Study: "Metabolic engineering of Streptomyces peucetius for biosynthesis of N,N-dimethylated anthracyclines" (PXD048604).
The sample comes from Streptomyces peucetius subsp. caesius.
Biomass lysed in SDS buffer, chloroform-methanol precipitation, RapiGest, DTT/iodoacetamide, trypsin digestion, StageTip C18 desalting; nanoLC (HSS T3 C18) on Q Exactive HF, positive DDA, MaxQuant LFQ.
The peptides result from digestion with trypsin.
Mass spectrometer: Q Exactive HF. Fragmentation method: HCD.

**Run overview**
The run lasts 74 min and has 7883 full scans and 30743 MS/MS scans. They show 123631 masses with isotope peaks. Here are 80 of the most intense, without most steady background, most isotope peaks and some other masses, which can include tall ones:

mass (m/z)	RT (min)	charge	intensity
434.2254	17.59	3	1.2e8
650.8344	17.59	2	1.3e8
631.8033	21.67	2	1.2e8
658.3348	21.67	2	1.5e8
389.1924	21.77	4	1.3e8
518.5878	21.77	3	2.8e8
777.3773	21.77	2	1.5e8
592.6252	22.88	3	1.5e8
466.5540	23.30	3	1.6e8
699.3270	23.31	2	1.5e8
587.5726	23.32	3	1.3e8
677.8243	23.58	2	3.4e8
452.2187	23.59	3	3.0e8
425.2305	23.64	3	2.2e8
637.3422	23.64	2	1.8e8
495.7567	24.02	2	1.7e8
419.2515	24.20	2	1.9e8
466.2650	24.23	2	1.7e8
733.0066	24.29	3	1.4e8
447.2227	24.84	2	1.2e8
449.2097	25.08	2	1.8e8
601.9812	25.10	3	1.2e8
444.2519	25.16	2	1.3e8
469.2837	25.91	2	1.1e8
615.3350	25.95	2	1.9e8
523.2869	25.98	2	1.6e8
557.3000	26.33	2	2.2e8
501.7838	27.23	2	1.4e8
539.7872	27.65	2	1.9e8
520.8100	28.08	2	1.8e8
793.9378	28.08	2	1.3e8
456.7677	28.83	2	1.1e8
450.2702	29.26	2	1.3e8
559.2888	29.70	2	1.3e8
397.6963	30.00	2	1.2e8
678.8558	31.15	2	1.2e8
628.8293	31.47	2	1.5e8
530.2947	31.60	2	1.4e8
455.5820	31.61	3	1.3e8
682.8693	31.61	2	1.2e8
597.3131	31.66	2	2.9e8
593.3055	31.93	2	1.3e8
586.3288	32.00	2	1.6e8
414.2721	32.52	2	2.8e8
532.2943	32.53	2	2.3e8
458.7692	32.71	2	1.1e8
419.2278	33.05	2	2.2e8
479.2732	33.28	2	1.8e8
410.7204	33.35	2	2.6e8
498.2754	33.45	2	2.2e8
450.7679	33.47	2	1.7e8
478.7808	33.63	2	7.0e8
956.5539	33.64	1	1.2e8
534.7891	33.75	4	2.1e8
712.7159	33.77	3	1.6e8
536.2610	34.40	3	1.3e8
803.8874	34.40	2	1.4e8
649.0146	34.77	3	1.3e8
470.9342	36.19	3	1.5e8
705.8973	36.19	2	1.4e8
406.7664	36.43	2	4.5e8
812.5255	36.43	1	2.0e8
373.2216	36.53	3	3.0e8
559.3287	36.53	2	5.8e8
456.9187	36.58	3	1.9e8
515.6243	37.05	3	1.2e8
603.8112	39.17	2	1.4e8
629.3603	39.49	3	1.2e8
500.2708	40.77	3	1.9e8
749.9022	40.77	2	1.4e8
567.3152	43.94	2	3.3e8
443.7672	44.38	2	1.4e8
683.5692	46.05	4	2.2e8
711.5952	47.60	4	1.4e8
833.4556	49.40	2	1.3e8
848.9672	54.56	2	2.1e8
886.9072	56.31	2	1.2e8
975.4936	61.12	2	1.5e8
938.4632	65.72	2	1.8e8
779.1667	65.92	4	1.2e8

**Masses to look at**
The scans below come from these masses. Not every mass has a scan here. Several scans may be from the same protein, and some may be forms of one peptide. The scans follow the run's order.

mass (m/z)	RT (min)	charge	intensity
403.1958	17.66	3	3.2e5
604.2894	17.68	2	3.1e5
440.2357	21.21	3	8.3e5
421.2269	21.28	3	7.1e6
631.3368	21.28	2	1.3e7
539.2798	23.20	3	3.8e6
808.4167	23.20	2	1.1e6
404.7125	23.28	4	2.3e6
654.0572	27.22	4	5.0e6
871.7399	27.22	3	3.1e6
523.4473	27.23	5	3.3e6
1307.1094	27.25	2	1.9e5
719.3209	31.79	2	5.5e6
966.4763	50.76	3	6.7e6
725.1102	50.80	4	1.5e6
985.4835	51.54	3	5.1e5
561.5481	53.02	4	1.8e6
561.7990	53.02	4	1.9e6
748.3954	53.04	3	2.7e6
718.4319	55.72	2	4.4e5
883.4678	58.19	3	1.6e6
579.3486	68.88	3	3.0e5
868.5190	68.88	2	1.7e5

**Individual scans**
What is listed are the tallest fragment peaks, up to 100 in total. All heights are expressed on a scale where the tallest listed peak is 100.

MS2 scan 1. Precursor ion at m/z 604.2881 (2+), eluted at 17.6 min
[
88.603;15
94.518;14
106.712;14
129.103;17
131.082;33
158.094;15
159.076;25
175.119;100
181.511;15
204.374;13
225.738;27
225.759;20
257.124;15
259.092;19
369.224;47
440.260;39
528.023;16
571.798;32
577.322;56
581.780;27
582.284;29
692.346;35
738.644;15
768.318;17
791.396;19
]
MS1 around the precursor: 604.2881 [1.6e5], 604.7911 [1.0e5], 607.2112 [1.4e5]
Leading candidate: SAEEVDHAPPR (very high)
Assignments: 175.119 = y1+ +R | 369.224 = y3+ +PP | 440.260 = y4+ +A | 577.322 = y5+ +H | 692.346 = y6+ +D | 159.076 = b2+ +SA | 768.318 = b7+ | 158.094 = y1-NH3+ | 131.082 = a2+ | 259.092 = EE internal

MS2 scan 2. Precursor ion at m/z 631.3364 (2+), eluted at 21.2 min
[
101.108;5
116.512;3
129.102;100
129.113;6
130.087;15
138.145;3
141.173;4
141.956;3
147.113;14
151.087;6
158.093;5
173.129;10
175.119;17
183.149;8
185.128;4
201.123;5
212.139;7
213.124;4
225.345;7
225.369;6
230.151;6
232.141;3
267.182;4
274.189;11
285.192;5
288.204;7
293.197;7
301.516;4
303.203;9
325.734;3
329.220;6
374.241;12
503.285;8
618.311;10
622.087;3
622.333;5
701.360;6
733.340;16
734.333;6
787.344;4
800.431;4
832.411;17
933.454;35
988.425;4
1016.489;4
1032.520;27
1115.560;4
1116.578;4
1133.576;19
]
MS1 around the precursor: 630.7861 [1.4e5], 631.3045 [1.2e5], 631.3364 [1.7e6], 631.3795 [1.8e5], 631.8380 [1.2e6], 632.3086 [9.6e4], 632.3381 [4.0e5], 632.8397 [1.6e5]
Leading candidate: KTVTVDDEAGVK (very high)
Assignments: 147.113 = y1+ +K | 303.203 = y3+ +GV | 374.241 = y4+ +A | 503.285 = y5+ +E | 618.311 = y6+ +D | 733.340 = y7+ +D | 832.411 = y8+ +V | 933.454 = y9+ +T | 1032.520 = y10+ +V | 1133.576 = y11+ +T | 230.151 = b2+ +KT | 329.220 = b3+ +V | 1016.489 = b10+ | 1115.560 = b11+ +V | 129.102 = y1-H2O+ | 130.087 = y1-NH3+ | 285.192 = y3-H2O+ | 212.139 = b2-H2O+ | 213.124 = b2-NH3+ | 101.108 = a1+ | 622.333 = precursor-H2O++ | 173.129 = TV-CO internal | 201.123 = TV internal

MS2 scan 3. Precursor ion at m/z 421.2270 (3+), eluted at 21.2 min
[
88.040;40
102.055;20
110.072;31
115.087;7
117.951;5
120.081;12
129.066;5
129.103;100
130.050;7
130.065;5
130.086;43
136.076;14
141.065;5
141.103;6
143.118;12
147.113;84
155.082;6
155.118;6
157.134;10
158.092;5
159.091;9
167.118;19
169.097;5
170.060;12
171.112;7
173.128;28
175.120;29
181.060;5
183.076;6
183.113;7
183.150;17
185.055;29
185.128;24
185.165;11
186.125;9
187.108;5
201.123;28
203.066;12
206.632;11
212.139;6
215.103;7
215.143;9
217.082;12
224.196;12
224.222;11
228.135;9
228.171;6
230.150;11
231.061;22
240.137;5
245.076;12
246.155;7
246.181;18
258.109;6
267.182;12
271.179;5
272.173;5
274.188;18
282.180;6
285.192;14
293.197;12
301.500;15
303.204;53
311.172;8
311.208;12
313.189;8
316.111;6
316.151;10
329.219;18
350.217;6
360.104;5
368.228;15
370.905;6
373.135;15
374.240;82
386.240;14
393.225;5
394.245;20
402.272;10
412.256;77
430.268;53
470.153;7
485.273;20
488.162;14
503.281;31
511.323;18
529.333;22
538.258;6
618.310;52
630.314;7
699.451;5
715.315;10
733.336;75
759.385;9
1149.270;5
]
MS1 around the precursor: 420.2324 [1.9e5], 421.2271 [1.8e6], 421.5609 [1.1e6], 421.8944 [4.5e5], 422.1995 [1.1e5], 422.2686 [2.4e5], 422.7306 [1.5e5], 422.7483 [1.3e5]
The same neutral mass as scan 2, in a different charge state and at about the same time. The peaks in common include scan 2's b2+, b3+, y1+, y3+, y4+, y5+, y6+ and y7+.
Leading candidate: KTVTVDDEAGVK (very high)
Assignments: 147.113 = y1+ +K | 246.181 = y2+ +V | 303.204 = y3+ +G | 374.240 = y4+ +A | 503.281 = y5+ +E | 618.310 = y6+ +D | 733.336 = y7+ +D | 230.150 = b2+ +KT | 329.219 = b3+ +V | 430.268 = b4+ +T | 529.333 = b5+ +V | 759.385 = b7+ +DD | 129.103 = y1-H2O+ | 130.086 = y1-NH3+ | 228.171 = y2-H2O+ | 285.192 = y3-H2O+ | 485.273 = y5-H2O+ | 212.139 = b2-H2O+ | 311.208 = b3-H2O+ | 412.256 = b4-H2O+ | 206.632 = b4-H2O++ | 511.323 = b5-H2O+ | 402.272 = a4+ | 129.066 = AG internal | 173.128 = TV-CO internal | 183.113 = TV-H2O internal | 187.108 = VD-CO internal | 201.123 = TV internal | 203.066 = DD-CO internal | 215.103 = VD internal | 217.082 = DE-CO internal | 228.135 = AGV internal | 231.061 = DD internal | 245.076 = DE internal | 258.109 = EAG internal | 316.151 = TVD internal | 360.104 = DDE internal | 373.135 = DEAG internal | 88.040 = imm D | 102.055 = imm E

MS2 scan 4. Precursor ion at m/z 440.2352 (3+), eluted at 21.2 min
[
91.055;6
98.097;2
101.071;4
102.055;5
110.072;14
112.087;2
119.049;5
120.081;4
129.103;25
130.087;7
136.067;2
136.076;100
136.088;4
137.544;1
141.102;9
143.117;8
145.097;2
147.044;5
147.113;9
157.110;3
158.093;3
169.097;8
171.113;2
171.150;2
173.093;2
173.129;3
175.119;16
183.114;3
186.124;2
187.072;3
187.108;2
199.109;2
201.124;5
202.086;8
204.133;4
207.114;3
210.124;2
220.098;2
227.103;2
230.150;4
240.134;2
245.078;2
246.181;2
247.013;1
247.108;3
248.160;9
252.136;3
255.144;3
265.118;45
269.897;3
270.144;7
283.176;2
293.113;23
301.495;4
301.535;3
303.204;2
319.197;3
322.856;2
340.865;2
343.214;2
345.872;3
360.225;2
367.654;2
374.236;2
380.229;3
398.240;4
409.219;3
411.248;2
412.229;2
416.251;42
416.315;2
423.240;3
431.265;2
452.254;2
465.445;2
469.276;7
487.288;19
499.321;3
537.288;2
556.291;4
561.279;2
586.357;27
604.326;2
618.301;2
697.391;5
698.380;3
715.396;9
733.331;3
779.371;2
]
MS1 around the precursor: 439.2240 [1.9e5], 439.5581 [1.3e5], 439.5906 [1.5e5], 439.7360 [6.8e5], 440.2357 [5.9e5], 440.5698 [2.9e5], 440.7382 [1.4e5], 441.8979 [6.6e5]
Leading candidate: K(+57.02)TVTVDDEAGVK (low); alternatively (+57.02)-KTVTVDDEAGVK (very low)
Assignments (best match): 147.113 = y1+ +K | 246.181 = y2+ +V | 303.204 = y3+ +G | 374.236 = y4+ +A | 618.301 = y6+ +DE | 733.331 = y7+ +D | 487.288 = b4+ | 586.357 = b5+ +V | 129.103 = y1-H2O+ | 130.087 = y1-NH3+ | 270.144 = b2-NH3+ | 469.276 = b4-H2O+ | 102.055 = imm E

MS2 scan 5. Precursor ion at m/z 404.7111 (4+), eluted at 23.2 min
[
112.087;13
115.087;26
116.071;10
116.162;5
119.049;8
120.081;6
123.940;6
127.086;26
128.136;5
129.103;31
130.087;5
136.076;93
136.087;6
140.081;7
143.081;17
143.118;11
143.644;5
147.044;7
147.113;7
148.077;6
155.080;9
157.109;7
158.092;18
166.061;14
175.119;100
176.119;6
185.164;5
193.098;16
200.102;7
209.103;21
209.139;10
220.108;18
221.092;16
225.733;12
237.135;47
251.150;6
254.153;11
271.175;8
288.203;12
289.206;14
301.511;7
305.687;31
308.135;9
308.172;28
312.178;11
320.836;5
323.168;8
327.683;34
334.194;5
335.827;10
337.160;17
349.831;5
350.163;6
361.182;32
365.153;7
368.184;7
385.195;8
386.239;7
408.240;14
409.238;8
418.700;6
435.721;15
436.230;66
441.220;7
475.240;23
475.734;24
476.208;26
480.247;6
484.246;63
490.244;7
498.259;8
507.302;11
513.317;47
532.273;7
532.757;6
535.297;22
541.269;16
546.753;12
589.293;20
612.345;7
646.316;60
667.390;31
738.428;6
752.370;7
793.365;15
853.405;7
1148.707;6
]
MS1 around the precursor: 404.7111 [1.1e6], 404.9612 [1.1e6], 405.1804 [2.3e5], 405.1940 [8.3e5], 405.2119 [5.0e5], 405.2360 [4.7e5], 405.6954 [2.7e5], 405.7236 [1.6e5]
Leading candidate: VHAAGVNPTDRWHR (very high)
Assignments: 175.119 = y1+ +R | 312.178 = y2+ +H | 498.259 = y3+ +W | 327.683 = y4++ +R | 385.195 = y5++ +D | 435.721 = y6++ +T | 484.246 = y7++ +P | 323.168 = y7+++ | 541.269 = y8++ +N | 361.182 = y8+++ | 237.135 = b2+ +VH | 308.172 = b3+ +A | 436.230 = b5+ +AG | 535.297 = b6+ +V | 157.109 = y1-H2O+ | 158.092 = y1-NH3+ | 480.247 = y3-H2O+ | 853.405 = y6-NH3+ | 475.240 = y7-H2O++ | 475.734 = y7-NH3++ | 532.757 = y8-NH3++ | 646.316 = y11-NH3++ | 209.139 = a2+ | 507.302 = a6+ | 115.087 = AA-CO internal | 143.081 = AA internal | 200.102 = AAG internal | 209.103 = HA internal | 337.160 = HAAG internal | 112.087 = imm R-NH3

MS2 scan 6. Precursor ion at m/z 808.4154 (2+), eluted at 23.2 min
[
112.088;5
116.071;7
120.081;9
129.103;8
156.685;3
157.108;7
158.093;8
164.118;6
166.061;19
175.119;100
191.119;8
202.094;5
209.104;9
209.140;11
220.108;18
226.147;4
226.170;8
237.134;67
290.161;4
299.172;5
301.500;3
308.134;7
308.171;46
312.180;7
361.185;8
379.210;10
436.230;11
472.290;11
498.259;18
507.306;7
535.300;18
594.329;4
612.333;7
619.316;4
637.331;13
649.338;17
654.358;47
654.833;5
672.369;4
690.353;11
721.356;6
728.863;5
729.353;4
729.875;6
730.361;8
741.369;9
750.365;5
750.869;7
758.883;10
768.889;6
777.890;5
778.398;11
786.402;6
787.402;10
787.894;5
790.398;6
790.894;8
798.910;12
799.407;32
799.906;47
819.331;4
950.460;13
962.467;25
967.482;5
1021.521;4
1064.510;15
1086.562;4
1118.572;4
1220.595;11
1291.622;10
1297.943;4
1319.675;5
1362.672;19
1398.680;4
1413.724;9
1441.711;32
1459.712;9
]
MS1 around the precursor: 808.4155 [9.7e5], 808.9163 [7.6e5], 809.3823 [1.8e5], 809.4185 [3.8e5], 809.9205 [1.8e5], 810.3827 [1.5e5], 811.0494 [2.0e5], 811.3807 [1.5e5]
Same neutral mass as scan 5, at another charge and at about the same time. Recurring here: that scan's b2+, b3+, b5+, b6+, y1+, y2+ and y3+.
Leading candidate: VHAAGVNPTDRWHR (very high)
Assignments: 175.119 = y1+ +R | 312.180 = y2+ +H | 498.259 = y3+ +W | 654.358 = y4+ +R | 967.482 = y7+ +PTD | 619.316 = y10++ +GVN | 654.833 = y11++ +A | 690.353 = y12++ +A | 758.883 = y13++ +H | 237.134 = b2+ +VH | 308.171 = b3+ +A | 379.210 = b4+ +A | 436.230 = b5+ +G | 535.300 = b6+ +V | 649.338 = b7+ +N | 962.467 = b10+ +PTD | 1118.572 = b11+ +R | 1441.711 = b13+ +WH | 721.356 = b13++ | 157.108 = y1-H2O+ | 158.093 = y1-NH3+ | 637.331 = y4-NH3+ | 950.460 = y7-NH3+ | 1064.510 = y8-NH3+ | 1220.595 = y10-NH3+ | 1291.622 = y11-NH3+ | 1362.672 = y12-NH3+ | 750.365 = y13-NH3++ | 290.161 = b3-H2O+ | 209.140 = a2+ | 507.306 = a6+ | 1413.724 = a13+ | 799.407 = precursor-H2O++ | 799.906 = precursor-NH3++ | 209.104 = HA internal | 299.172 = AAGV internal | 112.088 = imm R-NH3 | 750.869 = y13-NH3++ isotope

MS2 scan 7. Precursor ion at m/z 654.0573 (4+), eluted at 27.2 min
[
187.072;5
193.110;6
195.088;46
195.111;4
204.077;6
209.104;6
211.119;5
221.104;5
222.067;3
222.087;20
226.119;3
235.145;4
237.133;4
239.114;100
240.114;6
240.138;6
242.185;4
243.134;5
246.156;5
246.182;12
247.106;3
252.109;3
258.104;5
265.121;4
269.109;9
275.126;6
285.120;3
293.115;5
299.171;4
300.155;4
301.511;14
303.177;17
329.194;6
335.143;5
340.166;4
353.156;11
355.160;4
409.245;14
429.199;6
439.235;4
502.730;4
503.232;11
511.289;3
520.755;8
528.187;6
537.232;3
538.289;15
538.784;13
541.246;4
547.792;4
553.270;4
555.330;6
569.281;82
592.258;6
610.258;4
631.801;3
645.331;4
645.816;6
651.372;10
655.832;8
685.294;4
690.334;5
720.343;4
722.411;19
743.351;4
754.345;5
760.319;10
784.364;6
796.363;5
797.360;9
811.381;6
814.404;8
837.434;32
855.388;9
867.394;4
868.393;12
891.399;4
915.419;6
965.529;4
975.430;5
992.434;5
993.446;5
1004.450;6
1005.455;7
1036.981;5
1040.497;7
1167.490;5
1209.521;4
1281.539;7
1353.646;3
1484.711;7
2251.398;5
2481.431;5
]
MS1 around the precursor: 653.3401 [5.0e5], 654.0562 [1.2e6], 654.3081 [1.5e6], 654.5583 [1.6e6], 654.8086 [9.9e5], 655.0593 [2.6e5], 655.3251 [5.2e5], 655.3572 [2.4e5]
Leading candidate: THNSTSGVAHHMSGDEKDAIEYVK (very high)
Assignments: 246.182 = y2+ +VK | 409.245 = y3+ +Y | 538.289 = y4+ +E | 651.372 = y5+ +I | 722.411 = y6+ +A | 837.434 = y7+ +D | 965.529 = y8+ +K | 547.792 = y9++ +E | 1353.646 = y12+ +SGD | 1484.711 = y13+ +M | 811.381 = y14++ +H | 915.419 = y16++ +AH | 1036.981 = y19++ +SGV | 754.345 = y21+++ +ST | 239.114 = b2+ +TH | 353.156 = b3+ +N | 541.246 = b5+ +ST | 685.294 = b7+ +SG | 784.364 = b8+ +V | 855.388 = b9+ +A | 760.319 = b15++ | 538.784 = y9-H2O++ | 221.104 = b2-H2O+ | 335.143 = b3-H2O+ | 610.258 = b6-H2O+ | 975.430 = b10-NH3+ | 211.119 = a2+ | 300.155 = DAI internal | 429.199 = DAIE internal

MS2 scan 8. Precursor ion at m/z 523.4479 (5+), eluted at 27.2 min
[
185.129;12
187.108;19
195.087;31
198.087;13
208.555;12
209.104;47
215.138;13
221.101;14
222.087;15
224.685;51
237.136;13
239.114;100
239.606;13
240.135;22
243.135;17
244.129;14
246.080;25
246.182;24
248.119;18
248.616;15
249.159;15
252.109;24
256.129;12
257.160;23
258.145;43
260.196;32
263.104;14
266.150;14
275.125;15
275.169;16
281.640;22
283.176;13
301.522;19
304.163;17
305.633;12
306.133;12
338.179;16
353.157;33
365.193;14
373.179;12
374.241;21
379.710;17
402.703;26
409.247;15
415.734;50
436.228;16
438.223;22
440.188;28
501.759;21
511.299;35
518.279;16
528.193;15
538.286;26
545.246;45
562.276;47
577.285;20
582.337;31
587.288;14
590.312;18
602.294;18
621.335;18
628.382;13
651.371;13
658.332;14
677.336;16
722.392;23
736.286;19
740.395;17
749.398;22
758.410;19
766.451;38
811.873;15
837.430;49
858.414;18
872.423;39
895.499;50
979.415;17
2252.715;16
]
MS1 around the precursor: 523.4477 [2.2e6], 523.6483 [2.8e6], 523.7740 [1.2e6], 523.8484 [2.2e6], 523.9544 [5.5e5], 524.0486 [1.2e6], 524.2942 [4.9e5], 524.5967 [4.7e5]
Same neutral mass as scan 7, in a different charge state and at about the same time. Recurring here: that scan's b2+, b3+, y2+, y3+, y4+, y5+ and y7+.
Leading candidate: THNSTSGVAHHMSGDEKDAIEYVK (high)
Assignments: 246.182 = y2+ +VK | 409.247 = y3+ +Y | 538.286 = y4+ +E | 651.371 = y5+ +I | 837.430 = y7+ +DA | 677.336 = y12++ | 239.114 = b2+ +TH | 353.157 = b3+ +N | 440.188 = b4+ +S | 221.101 = b2-H2O+ | 305.633 = b6-H2O++

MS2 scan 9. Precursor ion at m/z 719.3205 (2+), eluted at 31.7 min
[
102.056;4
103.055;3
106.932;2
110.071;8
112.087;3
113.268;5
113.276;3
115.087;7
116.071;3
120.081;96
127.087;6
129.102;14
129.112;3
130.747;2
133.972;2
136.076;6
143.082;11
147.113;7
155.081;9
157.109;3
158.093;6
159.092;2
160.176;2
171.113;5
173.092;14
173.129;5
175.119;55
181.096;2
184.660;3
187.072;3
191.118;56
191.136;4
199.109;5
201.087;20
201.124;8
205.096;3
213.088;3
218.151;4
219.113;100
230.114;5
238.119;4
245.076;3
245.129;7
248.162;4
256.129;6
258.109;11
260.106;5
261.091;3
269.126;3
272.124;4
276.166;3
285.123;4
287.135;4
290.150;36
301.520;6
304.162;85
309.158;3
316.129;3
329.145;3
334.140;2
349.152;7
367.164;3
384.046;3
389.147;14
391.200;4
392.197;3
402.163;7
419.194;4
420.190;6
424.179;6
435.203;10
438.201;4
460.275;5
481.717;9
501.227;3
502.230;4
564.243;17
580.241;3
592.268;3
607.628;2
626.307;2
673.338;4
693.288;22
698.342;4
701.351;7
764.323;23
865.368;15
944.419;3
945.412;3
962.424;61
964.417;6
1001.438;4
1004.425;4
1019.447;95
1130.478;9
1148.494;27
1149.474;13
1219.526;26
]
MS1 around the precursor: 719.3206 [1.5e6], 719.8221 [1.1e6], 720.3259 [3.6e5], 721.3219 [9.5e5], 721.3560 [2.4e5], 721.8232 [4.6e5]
Leading candidate: FAAEGPTAEEMER (very high)
Assignments: 175.119 = y1+ +R | 304.162 = y2+ +E | 435.203 = y3+ +M | 564.243 = y4+ +E | 693.288 = y5+ +E | 764.323 = y6+ +A | 865.368 = y7+ +T | 962.424 = y8+ +P | 481.717 = y8++ | 1019.447 = y9+ +G | 1148.494 = y10+ +E | 1219.526 = y11+ +A | 219.113 = b2+ +FA | 290.150 = b3+ +A | 419.194 = b4+ +E | 157.109 = y1-H2O+ | 158.093 = y1-NH3+ | 287.135 = y2-NH3+ | 944.419 = y8-H2O+ | 1001.438 = y9-H2O+ | 501.227 = y9-H2O++ | 1130.478 = y10-H2O+ | 191.118 = a2+ | 391.200 = a4+ | 115.087 = AA-CO internal | 127.087 = GP-CO internal | 143.082 = AA internal | 155.081 = GP internal | 171.113 = PT-CO internal | 173.092 = TA internal | 181.096 = PT-H2O internal | 187.072 = EG internal | 199.109 = PT internal | 201.087 = AE internal | 238.119 = GPT-H2O internal | 256.129 = GPT internal | 258.109 = AEG internal | 261.091 = EM internal | 272.124 = AAE internal | 329.145 = AAEG internal | 102.056 = imm E | 112.087 = imm R-NH3 | 120.081 = imm F | 129.112 = imm R

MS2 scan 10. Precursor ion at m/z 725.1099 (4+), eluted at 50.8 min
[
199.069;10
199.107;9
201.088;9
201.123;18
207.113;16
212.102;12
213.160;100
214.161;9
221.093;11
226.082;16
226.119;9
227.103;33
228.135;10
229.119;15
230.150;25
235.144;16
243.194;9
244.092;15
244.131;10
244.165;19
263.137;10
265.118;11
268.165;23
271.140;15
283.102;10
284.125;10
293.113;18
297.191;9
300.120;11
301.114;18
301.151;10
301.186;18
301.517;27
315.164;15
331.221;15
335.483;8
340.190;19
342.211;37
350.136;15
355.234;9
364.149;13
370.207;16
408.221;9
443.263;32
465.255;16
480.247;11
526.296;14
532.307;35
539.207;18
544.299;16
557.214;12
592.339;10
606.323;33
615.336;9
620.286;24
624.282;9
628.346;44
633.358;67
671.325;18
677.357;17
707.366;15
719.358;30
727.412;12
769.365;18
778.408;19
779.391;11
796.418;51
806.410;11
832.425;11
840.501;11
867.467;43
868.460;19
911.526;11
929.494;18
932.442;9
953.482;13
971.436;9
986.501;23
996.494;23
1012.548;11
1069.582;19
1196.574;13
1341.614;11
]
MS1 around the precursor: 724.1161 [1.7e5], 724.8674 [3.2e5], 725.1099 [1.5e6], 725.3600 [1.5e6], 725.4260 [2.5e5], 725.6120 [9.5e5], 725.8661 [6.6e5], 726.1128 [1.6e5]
Leading candidate: IVESGGPELADKLENEGYEAYTKGGVTA (high)
Assignments: 532.307 = y6+ | 633.358 = y7+ +T | 796.418 = y8+ +Y | 867.467 = y9+ +A | 996.494 = y10+ +E | 213.160 = b2+ +IV | 769.365 = b8+ | 953.482 = b10+ +LA | 615.336 = y7-H2O+ | 778.408 = y8-H2O+ | 779.391 = y8-NH3+ | 832.425 = b16-H2O++ | 212.102 = GGP internal | 283.102 = NEG-H2O internal | 284.125 = GPE internal | 301.114 = NEG internal | 315.164 = ADK internal | 342.211 = KGGV internal | 350.136 = EGY internal | 364.149 = YEA internal

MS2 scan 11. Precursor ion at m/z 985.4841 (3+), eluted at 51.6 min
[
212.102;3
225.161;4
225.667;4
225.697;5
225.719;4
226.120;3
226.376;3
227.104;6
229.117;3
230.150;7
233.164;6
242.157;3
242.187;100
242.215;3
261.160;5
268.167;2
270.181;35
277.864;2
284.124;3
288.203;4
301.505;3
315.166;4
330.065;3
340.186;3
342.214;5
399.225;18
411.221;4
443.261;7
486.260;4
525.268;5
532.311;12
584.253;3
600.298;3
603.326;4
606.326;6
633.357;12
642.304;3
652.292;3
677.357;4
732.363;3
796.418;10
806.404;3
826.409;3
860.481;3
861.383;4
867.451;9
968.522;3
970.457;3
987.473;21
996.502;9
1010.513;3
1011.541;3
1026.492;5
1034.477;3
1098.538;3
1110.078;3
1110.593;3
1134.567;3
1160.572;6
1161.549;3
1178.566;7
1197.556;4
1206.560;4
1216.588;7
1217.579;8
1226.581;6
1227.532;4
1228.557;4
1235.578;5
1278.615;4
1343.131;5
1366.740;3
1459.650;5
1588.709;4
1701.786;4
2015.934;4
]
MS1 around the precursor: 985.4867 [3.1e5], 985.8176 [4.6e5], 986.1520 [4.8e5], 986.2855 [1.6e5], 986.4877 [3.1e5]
Against scan 10, this peptide measures about 57.02 Da heavier. Recurring here: that scan's y6+, y7+, y8+, y9+ and y10+. Shifted by that mass: that scan's b2+ to 270.181, b10+ to 1010.513.
Leading candidate: (+57.02)-IVESGGPELADKLENEGYEAYTKGGVTA (moderate)
Assignments: 532.311 = y6+ | 633.357 = y7+ +T | 796.418 = y8+ +Y | 867.451 = y9+ +A | 996.502 = y10+ +E | 1216.588 = y12+ +GY | 1459.650 = y14+ +NE | 1588.709 = y15+ +E | 1701.786 = y16+ +L | 2015.934 = y19+ +ADK | 1206.560 = y23++ | 1278.615 = y25++ +SG | 1343.131 = y26++ +E | 270.181 = b2+ +(+57.02)-IV | 399.225 = b3+ +E | 486.260 = b4+ +S | 600.298 = b6+ +GG | 826.409 = b8+ +PE | 1010.513 = b10+ +LA | 1366.740 = b13+ +DKL | 1161.549 = b21++ | 1197.556 = y23-H2O++ | 1226.581 = y24-NH3++ | 525.268 = b5-H2O+ | 242.187 = a2+ | 212.102 = GGP internal | 227.104 = PE internal | 229.117 = VE internal | 230.150 = TK internal | 284.124 = GPE internal | 315.166 = ADK internal | 340.186 = PEL internal | 342.214 = KGGV internal | 411.221 = PELA internal

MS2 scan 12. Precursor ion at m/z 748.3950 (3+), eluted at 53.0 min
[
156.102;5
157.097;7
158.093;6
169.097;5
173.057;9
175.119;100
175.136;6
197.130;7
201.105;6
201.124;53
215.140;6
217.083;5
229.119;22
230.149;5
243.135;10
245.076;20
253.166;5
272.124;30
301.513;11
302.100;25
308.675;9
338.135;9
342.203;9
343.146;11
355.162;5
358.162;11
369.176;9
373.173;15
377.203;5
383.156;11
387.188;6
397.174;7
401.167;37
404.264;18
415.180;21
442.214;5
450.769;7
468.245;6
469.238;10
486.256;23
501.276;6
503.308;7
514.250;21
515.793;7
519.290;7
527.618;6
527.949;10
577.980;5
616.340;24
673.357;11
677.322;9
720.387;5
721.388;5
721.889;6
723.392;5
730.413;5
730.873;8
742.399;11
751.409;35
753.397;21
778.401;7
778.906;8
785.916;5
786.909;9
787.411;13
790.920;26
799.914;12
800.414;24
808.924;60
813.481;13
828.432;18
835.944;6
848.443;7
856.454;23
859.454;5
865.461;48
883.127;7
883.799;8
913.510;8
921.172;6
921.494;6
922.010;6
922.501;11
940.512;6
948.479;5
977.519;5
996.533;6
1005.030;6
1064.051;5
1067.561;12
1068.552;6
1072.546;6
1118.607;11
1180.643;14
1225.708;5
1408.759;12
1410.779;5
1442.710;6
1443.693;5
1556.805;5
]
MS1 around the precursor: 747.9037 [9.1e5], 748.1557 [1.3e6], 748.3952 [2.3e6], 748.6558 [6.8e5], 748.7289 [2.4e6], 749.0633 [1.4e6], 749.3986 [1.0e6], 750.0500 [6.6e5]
Leading candidate: VGDEIIN(+0.98)GTIAERLEEATRR (very high)
Assignments: 175.119 = y1+ +R | 503.308 = y4+ +ATR | 515.793 = y8++ | 751.409 = y13++ | 808.924 = y14++ +N(+0.98) | 865.461 = y15++ +I | 922.010 = y16++ +I | 1072.546 = y19++ +GDE | 157.097 = b2+ +VG | 272.124 = b3+ +D | 401.167 = b4+ +E | 514.250 = b5+ +I | 158.093 = y1-NH3+ | 856.454 = y7-H2O+ | 799.914 = y14-H2O++ | 800.414 = y14-NH3++ | 977.519 = y17-H2O++ | 1064.051 = y19-NH3++ | 383.156 = b4-H2O+ | 948.479 = b18-NH3++ | 373.173 = a4+ | 486.256 = a5+ | 742.399 = precursor-H2O+++ | 302.100 = GDE internal | 342.203 = IIN(+0.98) internal | 358.162 = DEI internal | 387.188 = IN(+0.98)GT internal | 415.180 = GDEI internal

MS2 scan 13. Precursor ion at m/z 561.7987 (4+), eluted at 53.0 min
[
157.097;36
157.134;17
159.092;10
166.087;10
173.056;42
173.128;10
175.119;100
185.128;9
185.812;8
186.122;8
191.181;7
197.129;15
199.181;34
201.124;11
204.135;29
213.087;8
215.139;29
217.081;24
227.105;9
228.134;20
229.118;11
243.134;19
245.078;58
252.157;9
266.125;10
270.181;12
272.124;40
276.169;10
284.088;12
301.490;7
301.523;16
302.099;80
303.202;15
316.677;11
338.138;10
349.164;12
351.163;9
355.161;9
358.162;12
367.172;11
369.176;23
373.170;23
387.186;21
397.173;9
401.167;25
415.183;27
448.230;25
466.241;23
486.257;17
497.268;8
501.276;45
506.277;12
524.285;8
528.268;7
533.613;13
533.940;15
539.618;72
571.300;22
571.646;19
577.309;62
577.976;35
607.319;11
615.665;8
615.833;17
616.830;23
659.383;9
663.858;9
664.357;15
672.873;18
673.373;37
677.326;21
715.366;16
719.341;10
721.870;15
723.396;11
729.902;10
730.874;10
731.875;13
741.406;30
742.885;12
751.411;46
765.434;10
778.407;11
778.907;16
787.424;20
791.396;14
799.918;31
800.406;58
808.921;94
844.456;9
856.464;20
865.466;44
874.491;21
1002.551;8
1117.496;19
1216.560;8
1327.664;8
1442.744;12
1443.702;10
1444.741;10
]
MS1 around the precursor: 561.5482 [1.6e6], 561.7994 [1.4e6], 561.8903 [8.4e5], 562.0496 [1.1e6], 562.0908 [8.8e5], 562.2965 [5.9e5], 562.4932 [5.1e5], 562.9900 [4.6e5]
Leading candidate: VGDEIIN(+0.98)GTIAERLEEATRR picked at isotope +1 (high)
Assignments: 175.119 = y1+ +R | 252.157 = y4++ +ATR | 316.677 = y5++ +E | 615.833 = y10++ | 751.411 = y13++ +GTI | 501.276 = y13+++ | 808.921 = y14++ +N(+0.98) | 539.618 = y14+++ | 865.466 = y15++ +I | 577.309 = y15+++ | 715.366 = y19+++ | 157.097 = b2+ +VG | 272.124 = b3+ +D | 401.167 = b4+ +E | 856.464 = y7-H2O+ | 571.300 = y9-H2O++ | 607.319 = y10-NH3++ | 663.858 = y11-NH3++ | 742.885 = y13-NH3++ | 799.918 = y14-H2O++ | 800.406 = y14-NH3++ | 373.170 = a4+ | 284.088 = GDE-H2O internal | 302.099 = GDE internal | 358.162 = DEI internal | 387.186 = IN(+0.98)GT internal | 415.183 = GDEI internal | 664.357 = y11-NH3++ isotope

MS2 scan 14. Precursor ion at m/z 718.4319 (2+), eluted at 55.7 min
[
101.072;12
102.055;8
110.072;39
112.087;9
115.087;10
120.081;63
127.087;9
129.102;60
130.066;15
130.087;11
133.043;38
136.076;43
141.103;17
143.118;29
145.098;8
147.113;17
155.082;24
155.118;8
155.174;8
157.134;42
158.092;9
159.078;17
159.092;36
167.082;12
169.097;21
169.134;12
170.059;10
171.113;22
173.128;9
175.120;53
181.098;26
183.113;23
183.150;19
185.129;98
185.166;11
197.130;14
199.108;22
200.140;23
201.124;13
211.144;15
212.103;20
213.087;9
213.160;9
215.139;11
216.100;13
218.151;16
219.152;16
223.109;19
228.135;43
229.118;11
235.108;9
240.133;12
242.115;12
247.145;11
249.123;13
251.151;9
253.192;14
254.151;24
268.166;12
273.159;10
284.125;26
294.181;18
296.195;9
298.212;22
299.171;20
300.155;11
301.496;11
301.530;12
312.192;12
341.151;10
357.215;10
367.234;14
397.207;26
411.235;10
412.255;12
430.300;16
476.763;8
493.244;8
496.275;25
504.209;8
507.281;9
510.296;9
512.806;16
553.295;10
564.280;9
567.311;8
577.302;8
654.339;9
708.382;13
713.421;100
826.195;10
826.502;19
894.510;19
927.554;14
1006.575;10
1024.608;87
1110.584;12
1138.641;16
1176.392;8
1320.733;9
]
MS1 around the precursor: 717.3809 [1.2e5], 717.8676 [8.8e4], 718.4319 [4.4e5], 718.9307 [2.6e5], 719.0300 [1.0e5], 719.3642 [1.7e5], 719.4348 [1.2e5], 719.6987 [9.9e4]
Leading candidate: LALNPTLPADLVAK (very high)
Assignments: 147.113 = y1+ +K | 218.151 = y2+ +A | 430.300 = y4+ +LV | 713.421 = y7+ +PAD | 357.215 = y7++ | 826.502 = y8+ +L | 927.554 = y9+ +T | 1024.608 = y10+ +P | 512.806 = y10++ | 1138.641 = y11+ +N | 185.129 = b2+ +LA | 298.212 = b3+ +L | 412.255 = b4+ +N | 129.102 = y1-H2O+ | 130.087 = y1-NH3+ | 200.140 = y2-H2O+ | 201.124 = y2-NH3+ | 157.134 = a2+ | 284.125 = PAD internal | 294.181 = PTL-H2O internal | 299.171 = ALN internal | 300.155 = ADL internal | 312.192 = PTL internal | 397.207 = LPAD internal | 496.275 = PADLV internal | 567.311 = PADLVA internal

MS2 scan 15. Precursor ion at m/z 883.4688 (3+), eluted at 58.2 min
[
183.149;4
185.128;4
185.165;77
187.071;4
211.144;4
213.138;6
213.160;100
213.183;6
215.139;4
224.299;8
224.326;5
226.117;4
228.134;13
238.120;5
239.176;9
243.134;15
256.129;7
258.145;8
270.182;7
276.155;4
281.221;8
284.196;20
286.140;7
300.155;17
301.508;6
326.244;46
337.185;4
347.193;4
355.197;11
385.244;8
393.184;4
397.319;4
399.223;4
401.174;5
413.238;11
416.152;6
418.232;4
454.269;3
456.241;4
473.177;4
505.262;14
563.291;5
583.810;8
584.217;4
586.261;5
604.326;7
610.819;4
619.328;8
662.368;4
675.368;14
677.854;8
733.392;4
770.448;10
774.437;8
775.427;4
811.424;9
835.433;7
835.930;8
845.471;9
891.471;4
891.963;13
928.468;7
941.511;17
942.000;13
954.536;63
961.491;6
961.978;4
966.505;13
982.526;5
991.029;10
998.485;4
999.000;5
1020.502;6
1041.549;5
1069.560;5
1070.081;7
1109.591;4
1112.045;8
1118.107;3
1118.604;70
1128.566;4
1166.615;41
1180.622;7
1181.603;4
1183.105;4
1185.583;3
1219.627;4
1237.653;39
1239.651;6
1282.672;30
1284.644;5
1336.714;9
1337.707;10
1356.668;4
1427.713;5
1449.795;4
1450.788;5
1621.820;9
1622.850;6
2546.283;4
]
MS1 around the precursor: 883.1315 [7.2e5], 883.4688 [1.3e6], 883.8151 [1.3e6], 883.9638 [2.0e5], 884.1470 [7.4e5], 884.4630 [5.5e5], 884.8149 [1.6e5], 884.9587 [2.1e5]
Leading candidate: IVLVGEDGGWGDLVAPSHAVAVSAAEK picked at isotope +1 (very high)
Assignments: 276.155 = y2+ +EK | 347.193 = y3+ +A | 418.232 = y4+ +A | 505.262 = y5+ +S | 604.326 = y6+ +V | 675.368 = y7+ +A | 774.437 = y8+ +V | 845.471 = y9+ +A | 982.526 = y10+ +H | 1069.560 = y11+ +S | 1166.615 = y12+ +P | 583.810 = y12++ | 1237.653 = y13+ +A | 619.328 = y13++ | 1336.714 = y14+ +V | 1449.795 = y15+ +L | 811.424 = y17++ +GD | 961.491 = y20++ +GGW | 1112.045 = y23++ +GED | 213.160 = b2+ +IV | 326.244 = b3+ +L | 258.145 = y2-H2O+ | 1219.627 = y13-H2O+ | 610.819 = y13-NH3++ | 928.468 = b19-H2O++ | 185.165 = a2+ | 187.071 = GE internal | 238.120 = APS-H2O internal | 256.129 = APS internal | 270.182 = LVG internal | 284.196 = LVA internal | 286.140 = VGE internal | 355.197 = VAPS internal | 399.223 = LVGE internal | 563.291 = PSHAVA internal | 1337.707 = y14+ isotope | 1450.788 = y15+ isotope

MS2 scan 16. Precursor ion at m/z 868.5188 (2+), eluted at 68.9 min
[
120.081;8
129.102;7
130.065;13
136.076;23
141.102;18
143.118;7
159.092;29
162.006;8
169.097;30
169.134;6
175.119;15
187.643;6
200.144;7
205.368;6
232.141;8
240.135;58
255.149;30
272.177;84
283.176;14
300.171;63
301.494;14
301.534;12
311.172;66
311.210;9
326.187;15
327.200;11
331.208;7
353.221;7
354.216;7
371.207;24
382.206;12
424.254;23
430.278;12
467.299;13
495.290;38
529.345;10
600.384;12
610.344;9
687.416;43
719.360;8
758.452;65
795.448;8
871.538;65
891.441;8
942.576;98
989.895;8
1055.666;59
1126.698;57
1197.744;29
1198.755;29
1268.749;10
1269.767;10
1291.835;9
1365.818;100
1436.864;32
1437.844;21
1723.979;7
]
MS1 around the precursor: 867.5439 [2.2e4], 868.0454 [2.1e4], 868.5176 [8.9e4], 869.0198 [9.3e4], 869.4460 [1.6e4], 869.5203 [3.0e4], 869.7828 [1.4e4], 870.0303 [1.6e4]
Leading candidate: WLAPAAALALASAVVVGR (very high)
Assignments: 175.119 = y1+ +R | 232.141 = y2+ +G | 331.208 = y3+ +V | 430.278 = y4+ +V | 529.345 = y5+ +V | 600.384 = y6+ +A | 687.416 = y7+ +S | 758.452 = y8+ +A | 871.538 = y9+ +L | 942.576 = y10+ +A | 1055.666 = y11+ +L | 1126.698 = y12+ +A | 1197.744 = y13+ +A | 1365.818 = y15+ +PA | 1436.864 = y16+ +A | 300.171 = b2+ +WL | 371.207 = b3+ +A | 272.177 = a2+ | 141.102 = AP-CO internal | 169.097 = AP internal | 240.135 = APA internal | 311.172 = APAA internal | 353.221 = LAPA internal | 424.254 = PAAAL internal | 495.290 = PAAALA internal | 159.092 = imm W | 1198.755 = y13+ isotope

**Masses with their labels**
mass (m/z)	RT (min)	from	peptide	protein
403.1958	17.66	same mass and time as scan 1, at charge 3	SAEEVDHAPPR	SRPBCC domain-containing protein (A0ABY6I8X5)
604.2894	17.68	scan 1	SAEEVDHAPPR	SRPBCC domain-containing protein (A0ABY6I8X5)
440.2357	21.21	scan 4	K(+57.02)TVTVDDEAGVK (only a guess)	-
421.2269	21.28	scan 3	KTVTVDDEAGVK	-
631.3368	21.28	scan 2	KTVTVDDEAGVK	-
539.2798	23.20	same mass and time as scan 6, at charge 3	VHAAGVNPTDRWHR	-
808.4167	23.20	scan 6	VHAAGVNPTDRWHR	-
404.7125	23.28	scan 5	VHAAGVNPTDRWHR	-
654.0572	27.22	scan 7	THNSTSGVAHHMSGDEKDAIEYVK	-
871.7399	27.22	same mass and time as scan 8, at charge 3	THNSTSGVAHHMSGDEKDAIEYVK	-
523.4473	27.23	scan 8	THNSTSGVAHHMSGDEKDAIEYVK	-
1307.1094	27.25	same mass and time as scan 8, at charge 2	THNSTSGVAHHMSGDEKDAIEYVK	-
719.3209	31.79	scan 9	FAAEGPTAEEMER	-
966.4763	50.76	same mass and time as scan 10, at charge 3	IVESGGPELADKLENEGYEAYTKGGVTA	-
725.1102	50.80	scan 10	IVESGGPELADKLENEGYEAYTKGGVTA	-
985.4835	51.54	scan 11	(+57.02)-IVESGGPELADKLENEGYEAYTKGGVTA (uncertain)	-
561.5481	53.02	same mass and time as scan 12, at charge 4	VGDEIIN(+0.98)GTIAERLEEATRR	-
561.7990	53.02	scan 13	VGDEIIN(+0.98)GTIAERLEEATRR picked at isotope +1	-
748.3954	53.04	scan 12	VGDEIIN(+0.98)GTIAERLEEATRR	-
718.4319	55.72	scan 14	LALNPTLPADLVAK	-
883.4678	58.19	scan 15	IVLVGEDGGWGDLVAPSHAVAVSAAEK picked at isotope +1	-
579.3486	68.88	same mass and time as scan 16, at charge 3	WLAPAAALALASAVVVGR	SRPBCC domain-containing protein (A0ABY6I8X5)
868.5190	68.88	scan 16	WLAPAAALALASAVVVGR	SRPBCC domain-containing protein (A0ABY6I8X5)

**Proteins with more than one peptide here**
- Scans 1 and 16: 2 peptides of SRPBCC domain-containing protein (OGH68_19605, A0ABY6I8X5). These scans cover residues 315-325 and 345-362 of its 368 residues.